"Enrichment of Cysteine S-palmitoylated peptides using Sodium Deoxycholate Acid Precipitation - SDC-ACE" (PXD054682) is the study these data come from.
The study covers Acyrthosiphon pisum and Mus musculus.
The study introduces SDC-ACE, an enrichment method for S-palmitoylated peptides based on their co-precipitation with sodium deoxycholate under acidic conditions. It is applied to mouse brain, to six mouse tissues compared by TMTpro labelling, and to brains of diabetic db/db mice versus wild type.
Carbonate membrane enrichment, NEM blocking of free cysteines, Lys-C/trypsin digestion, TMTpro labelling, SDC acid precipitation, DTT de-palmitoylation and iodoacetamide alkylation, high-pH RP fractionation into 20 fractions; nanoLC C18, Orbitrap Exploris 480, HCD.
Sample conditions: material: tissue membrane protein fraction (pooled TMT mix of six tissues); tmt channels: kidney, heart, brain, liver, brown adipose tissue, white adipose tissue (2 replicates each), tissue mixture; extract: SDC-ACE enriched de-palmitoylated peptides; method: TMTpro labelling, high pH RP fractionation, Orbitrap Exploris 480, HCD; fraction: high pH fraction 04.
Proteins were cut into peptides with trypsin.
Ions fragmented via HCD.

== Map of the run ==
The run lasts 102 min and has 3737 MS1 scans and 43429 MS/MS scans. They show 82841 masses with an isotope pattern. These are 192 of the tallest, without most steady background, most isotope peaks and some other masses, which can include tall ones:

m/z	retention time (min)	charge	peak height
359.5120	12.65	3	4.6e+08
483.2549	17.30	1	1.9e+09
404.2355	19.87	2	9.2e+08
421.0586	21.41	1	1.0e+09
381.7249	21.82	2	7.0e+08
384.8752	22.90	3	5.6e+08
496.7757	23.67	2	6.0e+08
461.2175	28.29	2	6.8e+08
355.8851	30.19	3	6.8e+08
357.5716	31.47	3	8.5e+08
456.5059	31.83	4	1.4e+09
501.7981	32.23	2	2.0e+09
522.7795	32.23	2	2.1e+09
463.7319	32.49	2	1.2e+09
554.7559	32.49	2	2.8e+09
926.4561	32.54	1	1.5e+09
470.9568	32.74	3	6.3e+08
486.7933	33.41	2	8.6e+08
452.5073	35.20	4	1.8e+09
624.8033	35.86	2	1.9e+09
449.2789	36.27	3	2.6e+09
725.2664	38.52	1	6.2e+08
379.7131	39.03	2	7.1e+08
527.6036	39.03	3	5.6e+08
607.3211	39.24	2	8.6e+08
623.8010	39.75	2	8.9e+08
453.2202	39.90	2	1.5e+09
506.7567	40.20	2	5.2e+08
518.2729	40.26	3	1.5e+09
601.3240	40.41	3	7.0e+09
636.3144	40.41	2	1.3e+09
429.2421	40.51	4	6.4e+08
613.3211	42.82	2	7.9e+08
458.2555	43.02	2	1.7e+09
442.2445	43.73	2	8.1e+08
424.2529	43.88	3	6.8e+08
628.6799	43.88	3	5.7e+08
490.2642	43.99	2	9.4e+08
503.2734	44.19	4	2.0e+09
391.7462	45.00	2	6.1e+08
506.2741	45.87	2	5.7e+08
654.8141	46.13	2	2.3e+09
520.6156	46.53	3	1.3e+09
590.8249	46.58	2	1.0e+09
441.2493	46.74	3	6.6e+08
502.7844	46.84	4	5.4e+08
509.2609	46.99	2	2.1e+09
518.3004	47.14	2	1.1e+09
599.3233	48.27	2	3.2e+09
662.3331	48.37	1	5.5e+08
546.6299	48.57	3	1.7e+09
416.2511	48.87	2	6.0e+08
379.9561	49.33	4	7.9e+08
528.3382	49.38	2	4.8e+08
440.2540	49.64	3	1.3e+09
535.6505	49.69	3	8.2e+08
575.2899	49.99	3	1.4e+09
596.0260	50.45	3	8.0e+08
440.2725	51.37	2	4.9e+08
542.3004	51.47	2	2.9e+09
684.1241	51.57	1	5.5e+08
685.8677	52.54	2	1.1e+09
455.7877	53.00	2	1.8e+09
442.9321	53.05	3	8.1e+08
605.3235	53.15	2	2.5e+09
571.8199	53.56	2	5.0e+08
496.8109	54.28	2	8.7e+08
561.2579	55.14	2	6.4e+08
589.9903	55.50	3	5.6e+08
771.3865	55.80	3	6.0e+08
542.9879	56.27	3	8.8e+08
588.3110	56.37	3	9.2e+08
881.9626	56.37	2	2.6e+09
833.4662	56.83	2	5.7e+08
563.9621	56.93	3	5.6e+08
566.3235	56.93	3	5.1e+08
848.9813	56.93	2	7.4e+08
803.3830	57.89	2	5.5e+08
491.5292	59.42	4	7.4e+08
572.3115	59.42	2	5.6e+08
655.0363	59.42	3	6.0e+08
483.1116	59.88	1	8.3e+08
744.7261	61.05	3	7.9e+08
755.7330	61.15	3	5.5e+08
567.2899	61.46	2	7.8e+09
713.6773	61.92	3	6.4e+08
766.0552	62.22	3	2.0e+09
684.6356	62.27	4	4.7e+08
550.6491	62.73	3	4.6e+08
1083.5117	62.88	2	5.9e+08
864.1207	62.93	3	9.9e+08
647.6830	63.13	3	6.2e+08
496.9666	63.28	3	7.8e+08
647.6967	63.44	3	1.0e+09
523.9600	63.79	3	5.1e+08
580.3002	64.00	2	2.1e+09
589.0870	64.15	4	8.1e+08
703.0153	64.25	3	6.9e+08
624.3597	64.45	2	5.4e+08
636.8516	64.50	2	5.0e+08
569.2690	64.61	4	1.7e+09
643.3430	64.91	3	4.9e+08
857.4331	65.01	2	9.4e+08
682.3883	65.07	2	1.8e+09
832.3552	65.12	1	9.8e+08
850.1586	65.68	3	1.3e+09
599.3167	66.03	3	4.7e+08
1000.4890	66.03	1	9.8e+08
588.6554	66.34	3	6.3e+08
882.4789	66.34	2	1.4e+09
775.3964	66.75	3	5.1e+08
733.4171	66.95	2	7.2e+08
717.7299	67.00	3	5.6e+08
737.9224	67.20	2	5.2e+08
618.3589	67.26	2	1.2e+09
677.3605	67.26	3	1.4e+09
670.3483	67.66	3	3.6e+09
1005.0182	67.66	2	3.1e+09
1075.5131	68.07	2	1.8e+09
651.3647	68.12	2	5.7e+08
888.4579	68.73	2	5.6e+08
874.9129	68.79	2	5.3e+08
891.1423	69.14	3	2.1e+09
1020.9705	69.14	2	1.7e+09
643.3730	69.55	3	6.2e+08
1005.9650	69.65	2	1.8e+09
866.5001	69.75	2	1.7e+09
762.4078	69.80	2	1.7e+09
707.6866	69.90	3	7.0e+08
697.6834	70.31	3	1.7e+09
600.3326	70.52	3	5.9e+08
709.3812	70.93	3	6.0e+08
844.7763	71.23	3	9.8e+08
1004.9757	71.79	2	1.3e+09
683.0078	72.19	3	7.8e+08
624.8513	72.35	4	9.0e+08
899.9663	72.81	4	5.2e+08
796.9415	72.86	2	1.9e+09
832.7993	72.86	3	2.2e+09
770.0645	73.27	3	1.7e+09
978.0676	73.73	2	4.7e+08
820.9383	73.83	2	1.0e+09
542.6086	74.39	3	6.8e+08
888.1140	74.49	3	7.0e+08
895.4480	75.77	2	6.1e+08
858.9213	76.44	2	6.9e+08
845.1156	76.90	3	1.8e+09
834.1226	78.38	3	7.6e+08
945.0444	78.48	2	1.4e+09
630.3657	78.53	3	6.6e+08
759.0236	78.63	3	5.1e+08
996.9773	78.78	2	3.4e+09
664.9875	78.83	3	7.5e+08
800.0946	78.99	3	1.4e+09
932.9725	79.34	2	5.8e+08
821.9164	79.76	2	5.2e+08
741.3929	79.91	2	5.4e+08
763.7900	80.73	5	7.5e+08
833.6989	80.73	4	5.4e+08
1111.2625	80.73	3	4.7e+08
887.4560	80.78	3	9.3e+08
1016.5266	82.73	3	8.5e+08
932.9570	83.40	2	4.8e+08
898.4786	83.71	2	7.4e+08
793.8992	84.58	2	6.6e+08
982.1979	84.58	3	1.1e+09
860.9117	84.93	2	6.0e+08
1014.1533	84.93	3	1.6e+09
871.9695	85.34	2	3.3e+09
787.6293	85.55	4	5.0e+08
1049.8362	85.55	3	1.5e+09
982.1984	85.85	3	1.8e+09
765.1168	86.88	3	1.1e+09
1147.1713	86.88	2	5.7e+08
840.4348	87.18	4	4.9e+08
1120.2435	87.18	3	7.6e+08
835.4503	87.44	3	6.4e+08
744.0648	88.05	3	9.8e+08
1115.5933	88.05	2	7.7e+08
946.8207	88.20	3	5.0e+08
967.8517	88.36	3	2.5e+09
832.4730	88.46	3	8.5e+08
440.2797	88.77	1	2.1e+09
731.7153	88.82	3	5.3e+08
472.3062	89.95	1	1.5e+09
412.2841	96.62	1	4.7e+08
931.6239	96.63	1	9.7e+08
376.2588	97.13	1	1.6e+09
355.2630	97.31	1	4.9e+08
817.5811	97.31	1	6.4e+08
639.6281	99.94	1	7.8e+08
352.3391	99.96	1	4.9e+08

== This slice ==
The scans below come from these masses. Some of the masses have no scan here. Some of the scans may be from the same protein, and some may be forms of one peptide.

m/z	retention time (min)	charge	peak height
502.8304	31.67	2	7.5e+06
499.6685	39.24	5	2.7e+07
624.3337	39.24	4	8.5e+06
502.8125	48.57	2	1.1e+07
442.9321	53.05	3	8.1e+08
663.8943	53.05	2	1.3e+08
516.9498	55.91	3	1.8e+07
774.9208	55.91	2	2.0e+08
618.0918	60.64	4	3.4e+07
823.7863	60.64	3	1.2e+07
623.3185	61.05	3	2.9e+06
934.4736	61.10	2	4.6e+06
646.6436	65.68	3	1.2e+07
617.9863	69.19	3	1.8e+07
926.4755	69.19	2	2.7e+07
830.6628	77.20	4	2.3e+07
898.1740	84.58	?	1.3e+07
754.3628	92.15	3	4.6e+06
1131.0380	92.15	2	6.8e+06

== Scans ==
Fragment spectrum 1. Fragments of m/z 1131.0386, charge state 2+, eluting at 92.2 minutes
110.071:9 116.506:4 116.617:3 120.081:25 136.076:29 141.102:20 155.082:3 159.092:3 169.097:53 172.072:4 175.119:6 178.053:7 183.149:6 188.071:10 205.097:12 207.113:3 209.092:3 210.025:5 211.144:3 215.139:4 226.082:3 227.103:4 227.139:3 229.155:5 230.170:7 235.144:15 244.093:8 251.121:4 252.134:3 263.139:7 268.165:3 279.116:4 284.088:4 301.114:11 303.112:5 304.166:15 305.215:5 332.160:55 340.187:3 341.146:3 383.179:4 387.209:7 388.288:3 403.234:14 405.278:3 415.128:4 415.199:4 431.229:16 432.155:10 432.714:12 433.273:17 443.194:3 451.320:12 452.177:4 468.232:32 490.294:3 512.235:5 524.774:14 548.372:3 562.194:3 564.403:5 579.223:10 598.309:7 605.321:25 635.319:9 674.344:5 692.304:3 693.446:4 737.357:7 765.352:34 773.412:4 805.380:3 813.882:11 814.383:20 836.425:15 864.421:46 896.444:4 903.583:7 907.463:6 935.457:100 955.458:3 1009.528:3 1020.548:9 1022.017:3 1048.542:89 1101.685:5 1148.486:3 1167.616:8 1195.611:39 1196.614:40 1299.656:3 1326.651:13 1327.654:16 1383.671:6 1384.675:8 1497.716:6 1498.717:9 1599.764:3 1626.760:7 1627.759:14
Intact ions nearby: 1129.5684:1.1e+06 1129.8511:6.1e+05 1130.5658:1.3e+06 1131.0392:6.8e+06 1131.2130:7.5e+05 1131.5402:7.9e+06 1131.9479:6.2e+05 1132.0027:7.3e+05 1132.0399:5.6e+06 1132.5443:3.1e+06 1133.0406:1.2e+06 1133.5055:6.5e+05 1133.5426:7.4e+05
Peak assignments:
205.097 → y1
304.166 → y2
635.319 → y5
433.273 → b1
490.294 → b2
605.321 → b3
765.352 → b4
864.421 → b5
935.457 → b6
1048.542 → b7
1195.611 → b8
1326.651 → b9
1383.671 → b10
1497.716 → b11
1626.760 → b12
405.278 → a1
737.357 → a4
836.425 → a5
907.463 → a6
1020.548 → a7
1167.616 → a8
141.102 → internal-PA-CO
169.097 → internal-PA
172.072 → internal-GN
209.092 → internal-EP-H2O
226.082 → internal-NE-H2O
227.103 → internal-EP
235.144 → internal-YV-CO
244.093 → internal-NE
251.121 → internal-FM-CO
263.139 → internal-YV
279.116 → internal-FM
301.114 → internal-GNE
303.112 → internal-MGN
332.160 → internal-PAY
341.146 → internal-NEP
431.229 → internal-PAYV
432.155 → internal-GDC(cam)V
120.081 → immonium F
136.076 → immonium Y
159.092 → immonium W
305.215 → intact tag
1196.614 → b8 M+1
1327.654 → b9 M+1
1384.675 → b10 M+1
1498.717 → b11 M+1
1627.759 → b12 M+1
Putative peptide: (tmtpro)-QGDC(cam)VALFMGNEPAYVW (prob. 99%)

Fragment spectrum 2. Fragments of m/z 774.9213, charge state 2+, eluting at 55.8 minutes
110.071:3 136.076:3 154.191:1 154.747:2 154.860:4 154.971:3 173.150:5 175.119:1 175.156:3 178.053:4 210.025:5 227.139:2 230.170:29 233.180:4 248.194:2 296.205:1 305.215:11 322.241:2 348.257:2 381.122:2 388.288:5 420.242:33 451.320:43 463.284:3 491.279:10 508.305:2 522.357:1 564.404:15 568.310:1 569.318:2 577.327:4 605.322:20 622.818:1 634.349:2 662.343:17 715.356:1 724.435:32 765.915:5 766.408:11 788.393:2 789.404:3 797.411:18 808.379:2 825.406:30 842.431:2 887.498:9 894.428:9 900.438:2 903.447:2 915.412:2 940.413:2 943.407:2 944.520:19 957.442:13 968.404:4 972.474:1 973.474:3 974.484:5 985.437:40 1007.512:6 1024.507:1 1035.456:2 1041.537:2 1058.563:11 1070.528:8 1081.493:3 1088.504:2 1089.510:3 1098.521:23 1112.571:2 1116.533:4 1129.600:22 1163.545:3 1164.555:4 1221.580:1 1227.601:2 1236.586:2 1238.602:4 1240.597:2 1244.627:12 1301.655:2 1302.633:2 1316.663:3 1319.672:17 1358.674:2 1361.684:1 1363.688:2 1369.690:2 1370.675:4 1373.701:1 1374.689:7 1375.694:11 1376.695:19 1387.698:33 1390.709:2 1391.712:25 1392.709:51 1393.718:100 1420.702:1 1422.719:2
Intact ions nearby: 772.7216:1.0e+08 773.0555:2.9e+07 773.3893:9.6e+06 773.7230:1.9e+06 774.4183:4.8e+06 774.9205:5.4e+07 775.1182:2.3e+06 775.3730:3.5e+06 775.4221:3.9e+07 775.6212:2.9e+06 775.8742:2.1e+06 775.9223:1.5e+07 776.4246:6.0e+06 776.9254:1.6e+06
Peak assignments:
451.320 → y1
564.404 → y2
724.435 → y3
887.498 → y4
944.520 → y5
1058.563 → y6
1129.600 → y7
420.242 → b1
491.279 → b2
605.322 → b3
662.343 → b4
825.406 → b5
985.437 → b6
1098.521 → b7
1041.537 → y6-NH3
1112.571 → y7-NH3
808.379 → b5-NH3
968.404 → b6-NH3
1081.493 → b7-NH3
463.284 → a2
577.327 → a3
634.349 → a4
797.411 → a5
957.442 → a6
1070.528 → a7
765.915 → precursor-H2O^2
766.408 → precursor-NH3^2
381.122 → internal-GYC(cam)
136.076 → immonium Y
305.215 → intact tag
Putative peptide: (tmtpro)-DANGYC(cam)IK(tmtpro) (prob. 99%)

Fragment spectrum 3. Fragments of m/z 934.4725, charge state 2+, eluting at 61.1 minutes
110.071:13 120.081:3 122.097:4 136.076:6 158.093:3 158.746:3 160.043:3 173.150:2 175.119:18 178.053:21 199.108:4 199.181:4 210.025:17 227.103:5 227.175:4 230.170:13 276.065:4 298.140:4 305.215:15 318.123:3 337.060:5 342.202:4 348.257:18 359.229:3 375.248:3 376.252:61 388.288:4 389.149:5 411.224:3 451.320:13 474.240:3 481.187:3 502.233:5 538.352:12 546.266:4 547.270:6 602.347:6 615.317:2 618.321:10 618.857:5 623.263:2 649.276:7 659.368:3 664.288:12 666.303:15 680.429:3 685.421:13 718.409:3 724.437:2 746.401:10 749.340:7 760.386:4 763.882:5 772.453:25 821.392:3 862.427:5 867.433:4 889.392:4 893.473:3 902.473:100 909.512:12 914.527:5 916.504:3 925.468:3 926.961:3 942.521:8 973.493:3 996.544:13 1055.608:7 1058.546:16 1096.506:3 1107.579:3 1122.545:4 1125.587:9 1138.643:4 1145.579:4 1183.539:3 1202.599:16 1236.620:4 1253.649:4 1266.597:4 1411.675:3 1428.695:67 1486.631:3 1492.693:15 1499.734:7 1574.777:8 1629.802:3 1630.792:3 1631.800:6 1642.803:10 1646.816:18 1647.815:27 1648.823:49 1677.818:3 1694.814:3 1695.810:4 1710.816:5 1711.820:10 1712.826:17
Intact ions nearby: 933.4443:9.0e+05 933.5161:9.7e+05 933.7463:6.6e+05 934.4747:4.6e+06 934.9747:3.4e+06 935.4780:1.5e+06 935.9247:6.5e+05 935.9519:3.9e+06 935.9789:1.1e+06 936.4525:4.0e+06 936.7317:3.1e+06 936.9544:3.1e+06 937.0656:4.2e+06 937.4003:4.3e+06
Peak assignments:
175.119 → y1
666.303 → y5
1122.545 → y9
1266.597 → y11
1492.693 → y13
376.252 → b1
602.347 → b3
659.368 → b4
746.401 → b5
942.521 → b7
1055.608 → b8
158.093 → y1-NH3
318.123 → y2-NH3
481.187 → y3-NH3
649.276 → y5-NH3
749.340 → y6-CH4SO
862.427 → y7-CH4SO
1058.546 → y9-CH4SO
1145.579 → y10-CH4SO
1202.599 → y11-CH4SO
1428.695 → y13-CH4SO
1138.643 → b9-CH4SO
348.257 → a1
718.409 → a5
914.527 → a7
902.473 → precursor-CH4SO^2
925.468 → precursor-H2O^2
136.076 → immonium Y
305.215 → intact tag
Putative peptide: (tmtpro)-APEGSPVLM(ox)PAYC(cam)R (prob. 99%)

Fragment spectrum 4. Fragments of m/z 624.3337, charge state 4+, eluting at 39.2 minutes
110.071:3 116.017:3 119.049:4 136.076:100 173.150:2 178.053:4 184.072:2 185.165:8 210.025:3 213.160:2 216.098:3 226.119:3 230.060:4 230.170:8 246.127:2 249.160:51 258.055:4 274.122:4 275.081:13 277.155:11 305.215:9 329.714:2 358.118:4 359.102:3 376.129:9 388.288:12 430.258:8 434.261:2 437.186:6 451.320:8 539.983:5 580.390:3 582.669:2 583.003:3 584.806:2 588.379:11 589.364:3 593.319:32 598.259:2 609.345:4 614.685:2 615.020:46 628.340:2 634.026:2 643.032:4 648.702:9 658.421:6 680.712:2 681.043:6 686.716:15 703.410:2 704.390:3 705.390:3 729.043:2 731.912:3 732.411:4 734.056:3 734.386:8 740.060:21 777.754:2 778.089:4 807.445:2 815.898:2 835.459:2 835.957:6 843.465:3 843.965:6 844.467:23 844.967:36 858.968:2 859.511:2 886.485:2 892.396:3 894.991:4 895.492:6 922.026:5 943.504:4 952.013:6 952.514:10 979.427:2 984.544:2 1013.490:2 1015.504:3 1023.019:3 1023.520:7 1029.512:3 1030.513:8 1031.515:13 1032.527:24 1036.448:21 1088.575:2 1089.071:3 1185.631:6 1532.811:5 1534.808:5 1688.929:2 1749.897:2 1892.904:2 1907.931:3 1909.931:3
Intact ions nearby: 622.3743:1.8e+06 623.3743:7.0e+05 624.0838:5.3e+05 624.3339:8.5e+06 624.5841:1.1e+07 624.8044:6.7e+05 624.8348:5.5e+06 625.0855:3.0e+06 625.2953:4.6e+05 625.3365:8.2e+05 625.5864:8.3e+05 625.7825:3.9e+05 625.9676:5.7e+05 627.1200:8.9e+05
Peak assignments:
451.320 → y1
588.379 → y2
703.410 → y3
859.511 → y4
430.258 → y4^2
1088.575 → y6
1185.631 → y7
593.319 → y7^2
539.983 → y8^3
582.669 → y9^3
922.026 → y10^2
615.020 → y10^3
648.702 → y11^3
686.716 → y12^3
740.060 → y13^3
777.754 → y14^3
277.155 → b2
437.186 → b3
584.806 → y7-NH3^2
1013.490 → b14-H2O^2
249.160 → a2
216.098 → internal-NT
226.119 → internal-PQ
246.127 → internal-LC(cam)-CO
274.122 → internal-LC(cam)
275.081 → internal-C(cam)N
358.118 → internal-C(cam)NT-H2O
376.129 → internal-C(cam)NT
598.259 → internal-PNDRD
658.421 → internal-PQK(tmtpro)
984.544 → internal-PQK(tmtpro)PND
110.071 → immonium H
136.076 → immonium Y
305.215 → intact tag
583.003 → y9^3 M+1
778.089 → y14^3 M+1
Putative peptide: YLC(cam)NTPQK(tmtpro)PNDRDHK(tmtpro) (prob. 99%)

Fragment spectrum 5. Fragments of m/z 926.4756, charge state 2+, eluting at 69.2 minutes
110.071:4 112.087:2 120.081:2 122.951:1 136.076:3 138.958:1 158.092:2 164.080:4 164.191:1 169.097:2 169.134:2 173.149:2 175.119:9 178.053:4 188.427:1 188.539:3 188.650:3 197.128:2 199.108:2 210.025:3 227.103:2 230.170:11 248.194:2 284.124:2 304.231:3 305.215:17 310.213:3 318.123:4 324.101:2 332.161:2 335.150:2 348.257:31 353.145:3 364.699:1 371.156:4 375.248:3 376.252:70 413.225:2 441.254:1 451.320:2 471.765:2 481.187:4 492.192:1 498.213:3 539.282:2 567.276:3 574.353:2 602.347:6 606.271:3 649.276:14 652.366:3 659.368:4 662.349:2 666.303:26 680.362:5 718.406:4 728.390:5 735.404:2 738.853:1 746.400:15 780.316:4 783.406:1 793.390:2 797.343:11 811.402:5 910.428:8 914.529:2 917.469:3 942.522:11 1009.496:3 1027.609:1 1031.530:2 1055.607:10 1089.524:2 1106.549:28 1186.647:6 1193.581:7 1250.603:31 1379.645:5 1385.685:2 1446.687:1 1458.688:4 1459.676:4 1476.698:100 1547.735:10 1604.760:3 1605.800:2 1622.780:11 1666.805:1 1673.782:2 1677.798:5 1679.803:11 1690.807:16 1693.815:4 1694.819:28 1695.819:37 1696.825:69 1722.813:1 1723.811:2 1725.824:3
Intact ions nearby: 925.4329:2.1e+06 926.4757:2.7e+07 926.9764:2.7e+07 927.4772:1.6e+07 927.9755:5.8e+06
Against scan 3, this peptide measures about 15.99 Da lighter. Recurring here: that scan's b1, b3, b4, b5, b7, b8, y1 and y5. Moved by the same mass: scan 3's y9 to 1106.549, y11 to 1250.603, y13 to 1476.698.
Peak assignments:
175.119 → y1
335.150 → y2
498.213 → y3
666.303 → y5
797.343 → y6
910.428 → y7
1009.496 → y8
1106.549 → y9
1193.581 → y10
1250.603 → y11
1379.645 → y12
1476.698 → y13
738.853 → y13^2
376.252 → b1
602.347 → b3
659.368 → b4
746.400 → b5
942.522 → b7
1055.607 → b8
1186.647 → b9
158.092 → y1-NH3
318.123 → y2-NH3
481.187 → y3-NH3
649.276 → y5-NH3
780.316 → y6-NH3
1089.524 → y9-NH3
1458.688 → y13-H2O
1459.676 → y13-NH3
728.390 → b5-H2O
348.257 → a1
574.353 → a3
718.406 → a5
914.529 → a7
1027.609 → a8
917.469 → precursor-H2O^2
169.097 → internal-PA
169.134 → internal-PV-CO
197.128 → internal-PV
199.108 → internal-PE-CO
227.103 → internal-PE
284.124 → internal-PEG
310.213 → internal-PVL
324.101 → internal-YC(cam)
332.161 → internal-PAY
371.156 → internal-PEGS
413.225 → internal-LMPA
441.254 → internal-PVLM
492.192 → internal-PAYC(cam)
567.276 → internal-PEGSPV
112.087 → immonium R-NH3
136.076 → immonium Y
305.215 → intact tag
Putative peptide: (tmtpro)-APEGSPVLMPAYC(cam)R (prob. 99%)

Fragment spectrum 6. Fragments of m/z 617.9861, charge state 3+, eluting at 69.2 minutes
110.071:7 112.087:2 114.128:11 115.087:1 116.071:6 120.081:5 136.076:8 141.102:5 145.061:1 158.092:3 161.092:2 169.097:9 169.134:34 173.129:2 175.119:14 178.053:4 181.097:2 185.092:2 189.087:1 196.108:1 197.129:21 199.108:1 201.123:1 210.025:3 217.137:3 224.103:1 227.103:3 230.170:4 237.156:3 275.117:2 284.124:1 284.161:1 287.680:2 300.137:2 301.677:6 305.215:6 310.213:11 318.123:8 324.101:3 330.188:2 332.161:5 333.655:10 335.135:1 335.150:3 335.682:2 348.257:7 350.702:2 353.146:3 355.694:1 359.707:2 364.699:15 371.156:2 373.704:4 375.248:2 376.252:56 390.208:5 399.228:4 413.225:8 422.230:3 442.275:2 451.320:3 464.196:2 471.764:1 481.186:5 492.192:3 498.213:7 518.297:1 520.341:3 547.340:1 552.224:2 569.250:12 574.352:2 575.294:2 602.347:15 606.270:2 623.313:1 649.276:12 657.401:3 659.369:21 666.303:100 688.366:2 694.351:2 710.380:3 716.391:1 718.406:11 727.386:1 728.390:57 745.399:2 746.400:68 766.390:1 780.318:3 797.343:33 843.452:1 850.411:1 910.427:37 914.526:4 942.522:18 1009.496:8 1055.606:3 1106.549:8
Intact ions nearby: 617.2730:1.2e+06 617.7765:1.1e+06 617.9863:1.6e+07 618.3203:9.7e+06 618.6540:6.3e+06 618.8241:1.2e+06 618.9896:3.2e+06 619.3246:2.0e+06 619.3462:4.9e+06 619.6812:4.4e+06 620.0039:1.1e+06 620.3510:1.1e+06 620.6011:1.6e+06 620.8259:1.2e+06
The same neutral mass as scan 5, in a different charge state and at about the same time. The peaks in common include that scan's y1, y2, y3, y5, y6, y7, y8 and y9.
Peak assignments:
175.119 → y1
335.150 → y2
498.213 → y3
569.250 → y4
666.303 → y5
333.655 → y5^2
797.343 → y6
910.427 → y7
1009.496 → y8
1106.549 → y9
376.252 → b1
602.347 → b3
659.369 → b4
746.400 → b5
843.452 → b6
942.522 → b7
1055.606 → b8
158.092 → y1-NH3
318.123 → y2-NH3
481.186 → y3-NH3
552.224 → y4-NH3
649.276 → y5-NH3
780.318 → y6-NH3
728.390 → b5-H2O
348.257 → a1
574.352 → a3
718.406 → a5
914.526 → a7
141.102 → internal-PA-CO
145.061 → internal-GS
169.097 → internal-PA
169.134 → internal-PV-CO
185.092 → internal-SP
197.129 → internal-PV
199.108 → internal-PE-CO
227.103 → internal-PE
284.124 → internal-PEG
284.161 → internal-SPV
300.137 → internal-MPA
310.213 → internal-PVL
324.101 → internal-YC(cam)
332.161 → internal-PAY
371.156 → internal-PEGS
413.225 → internal-LMPA
492.192 → internal-PAYC(cam)
112.087 → immonium R-NH3
136.076 → immonium Y
305.215 → intact tag
Putative peptide: (tmtpro)-APEGSPVLMPAYC(cam)R (prob. 99%)

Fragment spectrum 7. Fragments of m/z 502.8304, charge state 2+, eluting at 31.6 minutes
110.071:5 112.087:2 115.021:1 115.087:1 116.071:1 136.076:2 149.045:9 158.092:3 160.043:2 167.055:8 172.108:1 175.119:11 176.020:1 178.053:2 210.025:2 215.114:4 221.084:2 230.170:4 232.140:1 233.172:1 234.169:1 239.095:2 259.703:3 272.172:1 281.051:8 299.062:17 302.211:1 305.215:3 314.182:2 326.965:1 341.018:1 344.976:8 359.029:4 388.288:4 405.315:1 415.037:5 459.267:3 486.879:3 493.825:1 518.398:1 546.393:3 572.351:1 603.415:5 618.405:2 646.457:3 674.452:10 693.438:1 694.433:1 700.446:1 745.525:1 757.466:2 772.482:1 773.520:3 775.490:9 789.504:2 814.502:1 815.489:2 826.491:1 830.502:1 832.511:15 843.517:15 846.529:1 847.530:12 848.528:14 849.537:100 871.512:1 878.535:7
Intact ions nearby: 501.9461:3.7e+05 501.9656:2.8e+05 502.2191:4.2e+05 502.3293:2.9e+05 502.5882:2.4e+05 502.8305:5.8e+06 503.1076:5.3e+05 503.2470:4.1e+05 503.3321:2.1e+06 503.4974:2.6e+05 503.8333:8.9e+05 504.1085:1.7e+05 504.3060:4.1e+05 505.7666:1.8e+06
Peak assignments:
175.119 → y1
232.140 → y2
459.267 → y5
572.351 → y6
546.393 → b2
603.415 → b3
674.452 → b4
773.520 → b5
158.092 → y1-NH3
215.114 → y2-NH3
314.182 → y3-NH3
405.315 → a1
518.398 → a2
646.457 → a4
745.525 → a5
493.825 → precursor-H2O^2
112.087 → immonium R-NH3
305.215 → intact tag
Putative peptide: K(tmtpro)IGAVGR (prob. 75%); or (tmtpro)-KIGAVGR (prob. 10%)

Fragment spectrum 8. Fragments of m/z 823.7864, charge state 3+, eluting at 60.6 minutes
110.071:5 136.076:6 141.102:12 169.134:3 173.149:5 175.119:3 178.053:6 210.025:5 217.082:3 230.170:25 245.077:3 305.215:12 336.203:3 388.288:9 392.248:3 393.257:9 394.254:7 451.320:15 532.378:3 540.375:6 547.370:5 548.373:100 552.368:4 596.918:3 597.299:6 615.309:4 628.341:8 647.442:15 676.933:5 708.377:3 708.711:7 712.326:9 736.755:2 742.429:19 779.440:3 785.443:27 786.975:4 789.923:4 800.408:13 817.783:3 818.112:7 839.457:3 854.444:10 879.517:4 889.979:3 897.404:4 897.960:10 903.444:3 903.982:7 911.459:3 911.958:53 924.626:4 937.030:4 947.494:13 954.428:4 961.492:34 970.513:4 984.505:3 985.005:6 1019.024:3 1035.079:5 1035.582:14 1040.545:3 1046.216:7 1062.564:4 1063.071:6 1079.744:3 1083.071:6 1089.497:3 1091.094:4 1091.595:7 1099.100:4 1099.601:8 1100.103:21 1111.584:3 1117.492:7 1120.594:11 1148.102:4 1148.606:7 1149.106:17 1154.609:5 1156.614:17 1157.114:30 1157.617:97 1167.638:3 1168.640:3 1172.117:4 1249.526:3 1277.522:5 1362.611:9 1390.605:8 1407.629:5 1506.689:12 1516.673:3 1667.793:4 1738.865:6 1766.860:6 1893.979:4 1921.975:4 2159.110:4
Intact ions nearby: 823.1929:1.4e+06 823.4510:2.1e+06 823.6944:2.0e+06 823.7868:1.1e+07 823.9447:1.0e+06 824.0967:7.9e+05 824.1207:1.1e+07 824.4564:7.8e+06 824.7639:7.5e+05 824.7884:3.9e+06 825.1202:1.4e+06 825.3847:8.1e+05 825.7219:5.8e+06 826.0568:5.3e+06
Peak assignments:
451.320 → y1
548.373 → y2
647.442 → y3
1079.744 → y4
540.375 → y4^2
596.918 → y5^2
676.933 → y6^2
786.975 → y8^2
879.517 → y10^2
937.030 → y11^2
742.429 → y14^3
785.443 → y15^3
245.077 → b2
597.299 → b5
712.326 → b6
897.404 → b8
954.428 → b9
1117.492 → b10
1277.522 → b11
1390.605 → b12
911.958 → b13^2
1921.975 → b14
961.492 → b14^2
903.444 → b13-NH3^2
217.082 → a2
1089.497 → a10
1249.526 → a11
1362.611 → a12
1893.979 → a14
817.783 → precursor-H2O^3
818.112 → precursor-NH3^3
136.076 → immonium Y
305.215 → intact tag
Putative peptide: DEPVRDANGYC(cam)IK(tmtpro)VPK(tmtpro) (prob. 99%)

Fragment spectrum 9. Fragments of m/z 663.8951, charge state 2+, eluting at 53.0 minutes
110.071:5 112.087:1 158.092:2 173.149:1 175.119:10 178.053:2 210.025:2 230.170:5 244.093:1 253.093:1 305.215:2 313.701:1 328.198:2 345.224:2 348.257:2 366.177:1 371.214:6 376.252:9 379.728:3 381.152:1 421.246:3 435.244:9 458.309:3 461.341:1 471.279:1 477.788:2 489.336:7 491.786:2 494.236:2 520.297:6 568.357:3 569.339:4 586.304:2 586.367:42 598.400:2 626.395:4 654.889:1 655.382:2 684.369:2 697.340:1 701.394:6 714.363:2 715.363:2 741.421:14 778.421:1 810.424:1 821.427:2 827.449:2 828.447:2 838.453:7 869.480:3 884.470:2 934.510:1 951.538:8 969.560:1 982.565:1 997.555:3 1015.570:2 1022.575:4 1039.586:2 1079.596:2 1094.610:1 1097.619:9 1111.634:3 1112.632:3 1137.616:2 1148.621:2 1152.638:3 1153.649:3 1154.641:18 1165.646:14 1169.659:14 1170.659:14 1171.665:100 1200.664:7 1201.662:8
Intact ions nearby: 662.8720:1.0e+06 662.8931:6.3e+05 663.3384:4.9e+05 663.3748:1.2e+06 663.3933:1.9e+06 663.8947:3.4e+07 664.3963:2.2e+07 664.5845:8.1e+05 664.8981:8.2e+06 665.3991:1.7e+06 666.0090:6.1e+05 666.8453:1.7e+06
Peak assignments:
175.119 → y1
345.224 → y3
458.309 → y4
586.367 → y5
701.394 → y6
838.453 → y7
951.538 → y8
376.252 → b1
489.336 → b2
626.395 → b3
741.421 → b4
371.214 → b4^2
869.480 → b5
435.244 → b5^2
982.565 → b6
491.786 → b6^2
1039.586 → b7
520.297 → b7^2
158.092 → y1-NH3
328.198 → y3-NH3
569.339 → y5-NH3
684.369 → y6-NH3
821.427 → y7-NH3
934.510 → y8-NH3
348.257 → a1
461.341 → a2
598.400 → a3
654.889 → precursor-H2O^2
655.382 → precursor-NH3^2
244.093 → internal-DQ
253.093 → internal-HD
366.177 → internal-LHD
381.152 → internal-HDQ
494.236 → internal-LHDQ
110.071 → immonium H
112.087 → immonium R-NH3
305.215 → intact tag
Putative peptide: (tmtpro)-ALHDQLGLR (prob. 99%)

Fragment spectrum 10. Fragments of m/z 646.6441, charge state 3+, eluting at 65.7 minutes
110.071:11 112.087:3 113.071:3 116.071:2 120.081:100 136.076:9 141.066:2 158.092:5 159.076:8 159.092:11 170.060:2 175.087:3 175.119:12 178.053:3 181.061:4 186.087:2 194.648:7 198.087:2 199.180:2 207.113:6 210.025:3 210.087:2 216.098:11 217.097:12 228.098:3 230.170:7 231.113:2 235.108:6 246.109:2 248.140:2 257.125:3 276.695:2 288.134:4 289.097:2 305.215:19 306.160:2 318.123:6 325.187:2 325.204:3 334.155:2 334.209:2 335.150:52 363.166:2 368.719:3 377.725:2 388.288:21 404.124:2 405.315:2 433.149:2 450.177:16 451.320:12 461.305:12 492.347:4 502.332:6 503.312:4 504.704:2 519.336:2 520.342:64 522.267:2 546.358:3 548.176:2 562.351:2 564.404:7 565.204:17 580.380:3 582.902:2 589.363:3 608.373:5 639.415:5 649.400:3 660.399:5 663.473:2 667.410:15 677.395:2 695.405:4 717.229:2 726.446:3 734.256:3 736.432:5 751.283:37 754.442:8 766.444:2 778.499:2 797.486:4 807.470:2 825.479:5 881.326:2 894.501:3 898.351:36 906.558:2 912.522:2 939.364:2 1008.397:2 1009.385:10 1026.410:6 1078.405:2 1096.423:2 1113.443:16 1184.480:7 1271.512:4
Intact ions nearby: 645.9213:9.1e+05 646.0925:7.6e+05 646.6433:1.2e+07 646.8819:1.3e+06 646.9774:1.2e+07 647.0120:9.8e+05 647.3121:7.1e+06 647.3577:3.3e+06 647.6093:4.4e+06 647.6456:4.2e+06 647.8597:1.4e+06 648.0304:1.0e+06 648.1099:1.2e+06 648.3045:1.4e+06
Peak assignments:
175.119 → y1
335.150 → y2
450.177 → y3
565.204 → y4
751.283 → y5
898.351 → y6
1026.410 → y7
1113.443 → y8
1184.480 → y9
1271.512 → y10
520.342 → b2
667.410 → b3
334.209 → b3^2
754.442 → b4
377.725 → b4^2
825.479 → b5
158.092 → y1-NH3
318.123 → y2-NH3
433.149 → y3-NH3
548.176 → y4-NH3
734.256 → y5-NH3
881.326 → y6-NH3
1008.397 → y7-H2O
1009.385 → y7-NH3
504.704 → y7-H2O^2
1096.423 → y8-NH3
502.332 → b2-H2O
503.312 → b2-NH3
649.400 → b3-H2O
325.204 → b3-H2O^2
736.432 → b4-H2O
368.719 → b4-H2O^2
807.470 → b5-H2O
894.501 → b6-H2O
492.347 → a2
639.415 → a3
726.446 → a4
797.486 → a5
141.066 → internal-SA-H2O
159.076 → internal-SA
198.087 → internal-SQ-H2O
207.113 → internal-FS-CO
216.098 → internal-SQ
217.097 → internal-FS-H2O
228.098 → internal-SAS-H2O
235.108 → internal-FS
246.109 → internal-SAS
306.160 → internal-FW-CO
334.155 → internal-FW
363.166 → internal-SQF
580.380 → internal-K(tmtpro)F
112.087 → immonium R-NH3
120.081 → immonium F
159.092 → immonium W
305.215 → intact tag
Putative peptide: SK(tmtpro)FSASQFWDDC(cam)R (prob. 99%)

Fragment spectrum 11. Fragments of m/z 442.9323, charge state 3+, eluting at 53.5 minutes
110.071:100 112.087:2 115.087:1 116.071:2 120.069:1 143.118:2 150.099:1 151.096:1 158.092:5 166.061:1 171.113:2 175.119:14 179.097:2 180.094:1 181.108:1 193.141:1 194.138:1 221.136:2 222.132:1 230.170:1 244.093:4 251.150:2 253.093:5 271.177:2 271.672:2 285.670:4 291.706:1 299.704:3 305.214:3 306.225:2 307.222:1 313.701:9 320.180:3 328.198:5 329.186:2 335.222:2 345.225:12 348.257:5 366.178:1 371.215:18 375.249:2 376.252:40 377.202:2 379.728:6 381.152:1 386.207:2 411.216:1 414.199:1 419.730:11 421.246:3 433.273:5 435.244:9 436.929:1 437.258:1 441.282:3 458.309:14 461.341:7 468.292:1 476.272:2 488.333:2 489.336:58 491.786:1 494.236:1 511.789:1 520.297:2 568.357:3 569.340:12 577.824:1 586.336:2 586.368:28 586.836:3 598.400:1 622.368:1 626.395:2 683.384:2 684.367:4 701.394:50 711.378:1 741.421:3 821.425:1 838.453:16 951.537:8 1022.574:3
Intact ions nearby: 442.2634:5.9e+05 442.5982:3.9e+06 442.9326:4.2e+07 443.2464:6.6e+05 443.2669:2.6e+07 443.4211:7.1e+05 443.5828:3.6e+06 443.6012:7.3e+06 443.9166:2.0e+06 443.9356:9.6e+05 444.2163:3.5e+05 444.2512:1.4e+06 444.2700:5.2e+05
The same neutral mass as scan 9, in a different charge state and at about the same time. Recurring here: that scan's b7^2, y1, y3, y4, y5, y6, y7 and y8.
Peak assignments:
175.119 → y1
345.225 → y3
458.309 → y4
586.368 → y5
701.394 → y6
838.453 → y7
419.730 → y7^2
951.537 → y8
476.272 → y8^2
376.252 → b1
489.336 → b2
626.395 → b3
313.701 → b3^2
741.421 → b4
371.215 → b4^2
435.244 → b5^2
491.786 → b6^2
520.297 → b7^2
158.092 → y1-NH3
271.177 → y2-NH3
328.198 → y3-NH3
441.282 → y4-NH3
569.340 → y5-NH3
683.384 → y6-H2O
684.367 → y6-NH3
821.425 → y7-NH3
411.216 → y7-NH3^2
348.257 → a1
461.341 → a2
598.400 → a3
436.929 → precursor-H2O^3
437.258 → precursor-NH3^3
143.118 → internal-LG-CO
171.113 → internal-LG
244.093 → internal-DQ
251.150 → internal-LH
253.093 → internal-HD
366.178 → internal-LHD
381.152 → internal-HDQ
414.199 → internal-DQLG
494.236 → internal-LHDQ
110.071 → immonium H
112.087 → immonium R-NH3
305.214 → intact tag
Putative peptide: (tmtpro)-ALHDQLGLR (prob. 99%)

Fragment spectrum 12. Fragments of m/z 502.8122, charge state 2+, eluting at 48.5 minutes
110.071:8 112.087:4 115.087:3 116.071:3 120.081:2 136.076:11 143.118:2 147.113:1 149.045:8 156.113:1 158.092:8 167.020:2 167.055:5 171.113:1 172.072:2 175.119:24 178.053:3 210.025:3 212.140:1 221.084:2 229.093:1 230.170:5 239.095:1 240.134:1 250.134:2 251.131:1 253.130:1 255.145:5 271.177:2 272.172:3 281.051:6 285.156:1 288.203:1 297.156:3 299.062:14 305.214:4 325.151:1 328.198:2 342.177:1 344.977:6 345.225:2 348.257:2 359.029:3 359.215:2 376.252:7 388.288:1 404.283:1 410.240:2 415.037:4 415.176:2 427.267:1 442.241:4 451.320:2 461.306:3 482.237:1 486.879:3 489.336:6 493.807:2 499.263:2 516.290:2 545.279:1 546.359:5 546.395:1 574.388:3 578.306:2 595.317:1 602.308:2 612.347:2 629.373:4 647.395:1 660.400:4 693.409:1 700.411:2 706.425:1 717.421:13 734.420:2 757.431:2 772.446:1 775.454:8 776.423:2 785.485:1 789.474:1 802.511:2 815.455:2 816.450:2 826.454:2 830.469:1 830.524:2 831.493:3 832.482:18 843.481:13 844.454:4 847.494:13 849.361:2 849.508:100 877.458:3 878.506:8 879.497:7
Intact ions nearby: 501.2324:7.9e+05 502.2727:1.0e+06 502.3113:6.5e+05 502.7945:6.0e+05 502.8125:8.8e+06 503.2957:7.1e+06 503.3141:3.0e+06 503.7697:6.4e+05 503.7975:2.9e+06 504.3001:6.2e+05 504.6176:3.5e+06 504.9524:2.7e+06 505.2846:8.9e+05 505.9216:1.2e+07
Peak assignments:
175.119 → y1
288.203 → y2
345.225 → y3
516.290 → y5
629.373 → y6
376.252 → b1
489.336 → b2
546.359 → b3
660.400 → b4
717.421 → b5
158.092 → y1-NH3
271.177 → y2-NH3
328.198 → y3-NH3
442.241 → y4-NH3
499.263 → y5-NH3
250.134 → y5-NH3^2
612.347 → y6-NH3
348.257 → a1
493.807 → precursor-H2O^2
229.093 → internal-GNG
285.156 → internal-LGN
342.177 → internal-LGNG
112.087 → immonium R-NH3
305.214 → intact tag
Putative peptide: (tmtpro)-ALGNGLR (prob. 99%)

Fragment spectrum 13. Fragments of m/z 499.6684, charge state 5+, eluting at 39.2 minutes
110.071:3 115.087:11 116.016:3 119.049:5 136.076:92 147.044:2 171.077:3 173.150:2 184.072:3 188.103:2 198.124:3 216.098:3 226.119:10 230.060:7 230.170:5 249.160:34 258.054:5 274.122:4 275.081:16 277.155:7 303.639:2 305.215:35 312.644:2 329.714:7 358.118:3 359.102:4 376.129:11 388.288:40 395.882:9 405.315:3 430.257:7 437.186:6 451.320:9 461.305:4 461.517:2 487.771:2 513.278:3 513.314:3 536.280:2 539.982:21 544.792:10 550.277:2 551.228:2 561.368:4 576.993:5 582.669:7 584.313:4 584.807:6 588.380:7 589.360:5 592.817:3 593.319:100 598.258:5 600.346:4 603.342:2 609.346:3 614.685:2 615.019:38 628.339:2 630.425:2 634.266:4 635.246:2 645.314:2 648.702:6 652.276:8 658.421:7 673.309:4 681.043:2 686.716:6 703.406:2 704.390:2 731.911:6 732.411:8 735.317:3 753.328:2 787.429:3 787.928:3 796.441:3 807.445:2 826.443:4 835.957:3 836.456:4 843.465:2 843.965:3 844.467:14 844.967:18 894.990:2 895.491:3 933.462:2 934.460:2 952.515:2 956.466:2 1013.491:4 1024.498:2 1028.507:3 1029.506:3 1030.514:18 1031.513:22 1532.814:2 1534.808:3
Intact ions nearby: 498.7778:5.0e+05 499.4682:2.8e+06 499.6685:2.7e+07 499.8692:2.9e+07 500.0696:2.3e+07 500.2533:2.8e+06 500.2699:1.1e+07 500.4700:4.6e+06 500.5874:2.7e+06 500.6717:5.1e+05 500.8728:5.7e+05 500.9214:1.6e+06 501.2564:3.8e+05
Same neutral mass as scan 4, at another charge and at about the same time. Recurring here: that scan's y3, y4^2, y7^2, y8^3, y9^3, y10^3, y11^3 and y12^3.
Peak assignments:
451.320 → y1
588.380 → y2
703.406 → y3
430.257 → y4^2
487.771 → y5^2
544.792 → y6^2
593.319 → y7^2
395.882 → y7^3
539.982 → y8^3
582.669 → y9^3
615.019 → y10^3
648.702 → y11^3
686.716 → y12^3
277.155 → b2
437.186 → b3
551.228 → b4
652.276 → b5
536.280 → y6-NH3^2
584.313 → y7-H2O^2
584.807 → y7-NH3^2
634.266 → b5-H2O
635.246 → b5-NH3
1013.491 → b14-H2O^2
249.160 → a2
188.103 → internal-NT-CO
198.124 → internal-PQ-CO
216.098 → internal-NT
226.119 → internal-PQ
274.122 → internal-LC(cam)
275.081 → internal-C(cam)N
358.118 → internal-C(cam)NT-H2O
376.129 → internal-C(cam)NT
561.368 → internal-QK(tmtpro)
598.258 → internal-PNDRD
658.421 → internal-PQK(tmtpro)
735.317 → internal-PNDRDH
110.071 → immonium H
136.076 → immonium Y
305.215 → intact tag
Putative peptide: YLC(cam)NTPQK(tmtpro)PNDRDHK(tmtpro) (prob. 99%)

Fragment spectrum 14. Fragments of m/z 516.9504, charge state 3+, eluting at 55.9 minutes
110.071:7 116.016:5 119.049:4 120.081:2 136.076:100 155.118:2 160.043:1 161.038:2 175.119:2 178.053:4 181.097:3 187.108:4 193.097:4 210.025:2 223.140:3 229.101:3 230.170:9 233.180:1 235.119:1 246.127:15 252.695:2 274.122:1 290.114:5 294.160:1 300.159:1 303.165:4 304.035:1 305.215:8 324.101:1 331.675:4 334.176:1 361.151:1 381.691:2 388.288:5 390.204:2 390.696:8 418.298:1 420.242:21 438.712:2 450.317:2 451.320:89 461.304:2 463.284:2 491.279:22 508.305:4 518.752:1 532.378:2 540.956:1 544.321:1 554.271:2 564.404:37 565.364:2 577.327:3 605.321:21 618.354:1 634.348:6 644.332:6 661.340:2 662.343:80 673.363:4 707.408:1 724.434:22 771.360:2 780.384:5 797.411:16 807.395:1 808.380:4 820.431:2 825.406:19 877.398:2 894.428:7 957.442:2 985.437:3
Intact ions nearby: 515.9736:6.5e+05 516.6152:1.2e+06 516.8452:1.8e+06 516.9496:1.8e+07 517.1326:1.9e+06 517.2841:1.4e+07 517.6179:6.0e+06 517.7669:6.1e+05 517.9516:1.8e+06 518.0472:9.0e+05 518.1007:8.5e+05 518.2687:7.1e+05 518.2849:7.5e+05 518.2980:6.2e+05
Same neutral mass as scan 2, in a different charge state and at about the same time. Shared peaks include that scan's b2, b3, b4, b5, b6, y1, y2 and y3.
Peak assignments:
451.320 → y1
564.404 → y2
724.434 → y3
420.242 → b1
491.279 → b2
605.321 → b3
662.343 → b4
825.406 → b5
985.437 → b6
707.408 → y3-NH3
644.332 → b4-H2O
807.395 → b5-H2O
808.380 → b5-NH3
463.284 → a2
577.327 → a3
634.348 → a4
797.411 → a5
957.442 → a6
246.127 → internal-C(cam)I-CO
274.122 → internal-C(cam)I
324.101 → internal-YC(cam)
136.076 → immonium Y
305.215 → intact tag
Putative peptide: (tmtpro)-DANGYC(cam)IK(tmtpro) (prob. 99%)

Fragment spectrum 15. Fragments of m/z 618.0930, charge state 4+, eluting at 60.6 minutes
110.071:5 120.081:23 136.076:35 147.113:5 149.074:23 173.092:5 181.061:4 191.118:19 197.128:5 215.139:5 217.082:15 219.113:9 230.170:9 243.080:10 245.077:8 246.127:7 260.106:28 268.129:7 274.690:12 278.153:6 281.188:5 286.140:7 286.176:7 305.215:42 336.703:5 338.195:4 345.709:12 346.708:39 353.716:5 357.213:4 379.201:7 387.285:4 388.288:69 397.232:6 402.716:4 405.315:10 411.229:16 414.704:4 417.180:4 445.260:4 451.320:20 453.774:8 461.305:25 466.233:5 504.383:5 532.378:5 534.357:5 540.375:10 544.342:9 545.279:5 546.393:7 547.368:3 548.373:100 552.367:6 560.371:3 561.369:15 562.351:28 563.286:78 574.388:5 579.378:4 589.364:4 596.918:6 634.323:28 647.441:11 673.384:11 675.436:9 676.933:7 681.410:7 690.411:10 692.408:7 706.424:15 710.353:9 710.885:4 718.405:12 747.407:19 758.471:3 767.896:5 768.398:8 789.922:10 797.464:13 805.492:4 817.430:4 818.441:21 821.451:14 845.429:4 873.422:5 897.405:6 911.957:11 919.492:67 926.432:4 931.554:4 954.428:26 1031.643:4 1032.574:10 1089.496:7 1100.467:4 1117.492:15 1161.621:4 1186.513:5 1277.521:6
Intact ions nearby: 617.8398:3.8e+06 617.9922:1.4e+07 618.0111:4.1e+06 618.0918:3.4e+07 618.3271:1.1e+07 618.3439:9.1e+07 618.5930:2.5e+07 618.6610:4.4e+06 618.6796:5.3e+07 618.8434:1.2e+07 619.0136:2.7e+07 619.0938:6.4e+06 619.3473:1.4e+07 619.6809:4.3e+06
The same neutral mass as scan 8, in a different charge state and at about the same time. Shared peaks include scan 8's b11, b13^2, y1, y2, y3, y4^2, y5^2 and y6^2.
Peak assignments:
451.320 → y1
548.373 → y2
274.690 → y2^2
647.441 → y3
540.375 → y4^2
596.918 → y5^2
676.933 → y6^2
758.471 → y7^2
245.077 → b2
897.405 → b8
954.428 → b9
1117.492 → b10
1277.521 → b11
911.957 → b13^2
1100.467 → b10-NH3
217.082 → a2
926.432 → a9
1089.496 → a10
706.424 → internal-C(cam)IK(tmtpro)
805.492 → internal-C(cam)IK(tmtpro)V
136.076 → immonium Y
305.215 → intact tag
Putative peptide: DEPVRDANGYC(cam)IK(tmtpro)VPK(tmtpro) (prob. 99%)

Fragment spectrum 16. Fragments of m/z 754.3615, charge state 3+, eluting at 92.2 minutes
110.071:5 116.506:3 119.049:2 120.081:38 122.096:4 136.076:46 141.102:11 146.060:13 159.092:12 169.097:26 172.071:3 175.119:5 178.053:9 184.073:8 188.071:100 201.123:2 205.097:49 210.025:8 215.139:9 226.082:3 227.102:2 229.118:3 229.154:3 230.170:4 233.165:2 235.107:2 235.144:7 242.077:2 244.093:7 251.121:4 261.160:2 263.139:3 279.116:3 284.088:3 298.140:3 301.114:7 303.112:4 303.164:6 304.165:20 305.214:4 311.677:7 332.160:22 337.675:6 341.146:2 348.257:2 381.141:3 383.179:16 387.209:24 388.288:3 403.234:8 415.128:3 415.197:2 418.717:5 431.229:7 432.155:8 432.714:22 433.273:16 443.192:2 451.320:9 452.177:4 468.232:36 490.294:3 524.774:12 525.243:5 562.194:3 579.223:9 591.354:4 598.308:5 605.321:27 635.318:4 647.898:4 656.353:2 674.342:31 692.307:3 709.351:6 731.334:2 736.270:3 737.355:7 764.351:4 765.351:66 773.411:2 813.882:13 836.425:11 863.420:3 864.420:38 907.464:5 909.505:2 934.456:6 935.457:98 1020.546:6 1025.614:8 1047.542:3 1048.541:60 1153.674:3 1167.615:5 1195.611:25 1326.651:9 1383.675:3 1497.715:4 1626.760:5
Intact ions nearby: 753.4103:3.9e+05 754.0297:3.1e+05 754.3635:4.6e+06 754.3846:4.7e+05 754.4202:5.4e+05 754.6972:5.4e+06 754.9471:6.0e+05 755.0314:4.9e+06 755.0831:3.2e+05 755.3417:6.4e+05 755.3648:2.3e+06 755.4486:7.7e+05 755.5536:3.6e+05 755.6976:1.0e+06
The same neutral mass as scan 1, in a different charge state and at about the same time. Shared peaks include that scan's b8, b9, b10, b11, b12, y1, y2 and y5.
Peak assignments:
205.097 → y1
304.165 → y2
635.318 → y5
433.273 → b1
490.294 → b2
605.321 → b3
765.351 → b4
864.420 → b5
935.457 → b6
1048.541 → b7
1195.611 → b8
1326.651 → b9
1383.675 → b10
1497.715 → b11
1626.760 → b12
737.355 → a4
836.425 → a5
907.464 → a6
1020.546 → a7
1167.615 → a8
141.102 → internal-PA-CO
169.097 → internal-PA
172.071 → internal-GN
226.082 → internal-NE-H2O
227.102 → internal-EP
233.165 → internal-LF-CO
235.107 → internal-AY
235.144 → internal-YV-CO
244.093 → internal-NE
251.121 → internal-FM-CO
261.160 → internal-LF
263.139 → internal-YV
279.116 → internal-FM
298.140 → internal-EPA
301.114 → internal-GNE
303.112 → internal-MGN
332.160 → internal-PAY
341.146 → internal-NEP
431.229 → internal-PAYV
432.155 → internal-GDC(cam)V
120.081 → immonium F
136.076 → immonium Y
159.092 → immonium W
305.214 → intact tag
Putative peptide: (tmtpro)-QGDC(cam)VALFMGNEPAYVW (prob. 99%)

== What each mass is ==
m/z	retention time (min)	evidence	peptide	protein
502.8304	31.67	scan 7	K(tmtpro)IGAVGR (site uncertain)	Slc27a2
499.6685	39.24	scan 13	YLC(cam)NTPQK(tmtpro)PNDRDHK(tmtpro)	Slc27a2
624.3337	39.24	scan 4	YLC(cam)NTPQK(tmtpro)PNDRDHK(tmtpro)	Slc27a2
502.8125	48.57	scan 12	(tmtpro)-ALGNGLR	Slc27a2 (or a close relative)
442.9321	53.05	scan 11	(tmtpro)-ALHDQLGLR	Slc27a2
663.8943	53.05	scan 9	(tmtpro)-ALHDQLGLR	Slc27a2
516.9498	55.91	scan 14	(tmtpro)-DANGYC(cam)IK(tmtpro)	Slc27a2
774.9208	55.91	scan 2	(tmtpro)-DANGYC(cam)IK(tmtpro)	Slc27a2
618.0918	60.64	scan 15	DEPVRDANGYC(cam)IK(tmtpro)VPK(tmtpro)	Slc27a2
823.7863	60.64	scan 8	DEPVRDANGYC(cam)IK(tmtpro)VPK(tmtpro)	Slc27a2
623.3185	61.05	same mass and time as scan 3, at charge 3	(tmtpro)-APEGSPVLM(ox)PAYC(cam)R	Fahd1
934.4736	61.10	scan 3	(tmtpro)-APEGSPVLM(ox)PAYC(cam)R	Fahd1
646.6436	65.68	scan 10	SK(tmtpro)FSASQFWDDC(cam)R	Slc27a2
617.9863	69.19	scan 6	(tmtpro)-APEGSPVLMPAYC(cam)R	Fahd1
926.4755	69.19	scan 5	(tmtpro)-APEGSPVLMPAYC(cam)R	Fahd1
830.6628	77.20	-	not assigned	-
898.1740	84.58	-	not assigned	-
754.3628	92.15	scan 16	(tmtpro)-QGDC(cam)VALFMGNEPAYVW	Slc27a2
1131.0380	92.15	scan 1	(tmtpro)-QGDC(cam)VALFMGNEPAYVW	Slc27a2

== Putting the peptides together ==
- Scans 1, 2, 4, 7, 8, 9, 10, 11, 12, 13, 14, 15 and 16: 8 peptides of Long-chain fatty acid transport protein 2 (Slc27a2, O35488). These scans cover residues 94-119, 290-302, 318-332, 336-342, 377-383 and 404-419 of its 620 residues. 1 of the peptides could also come from a close relative.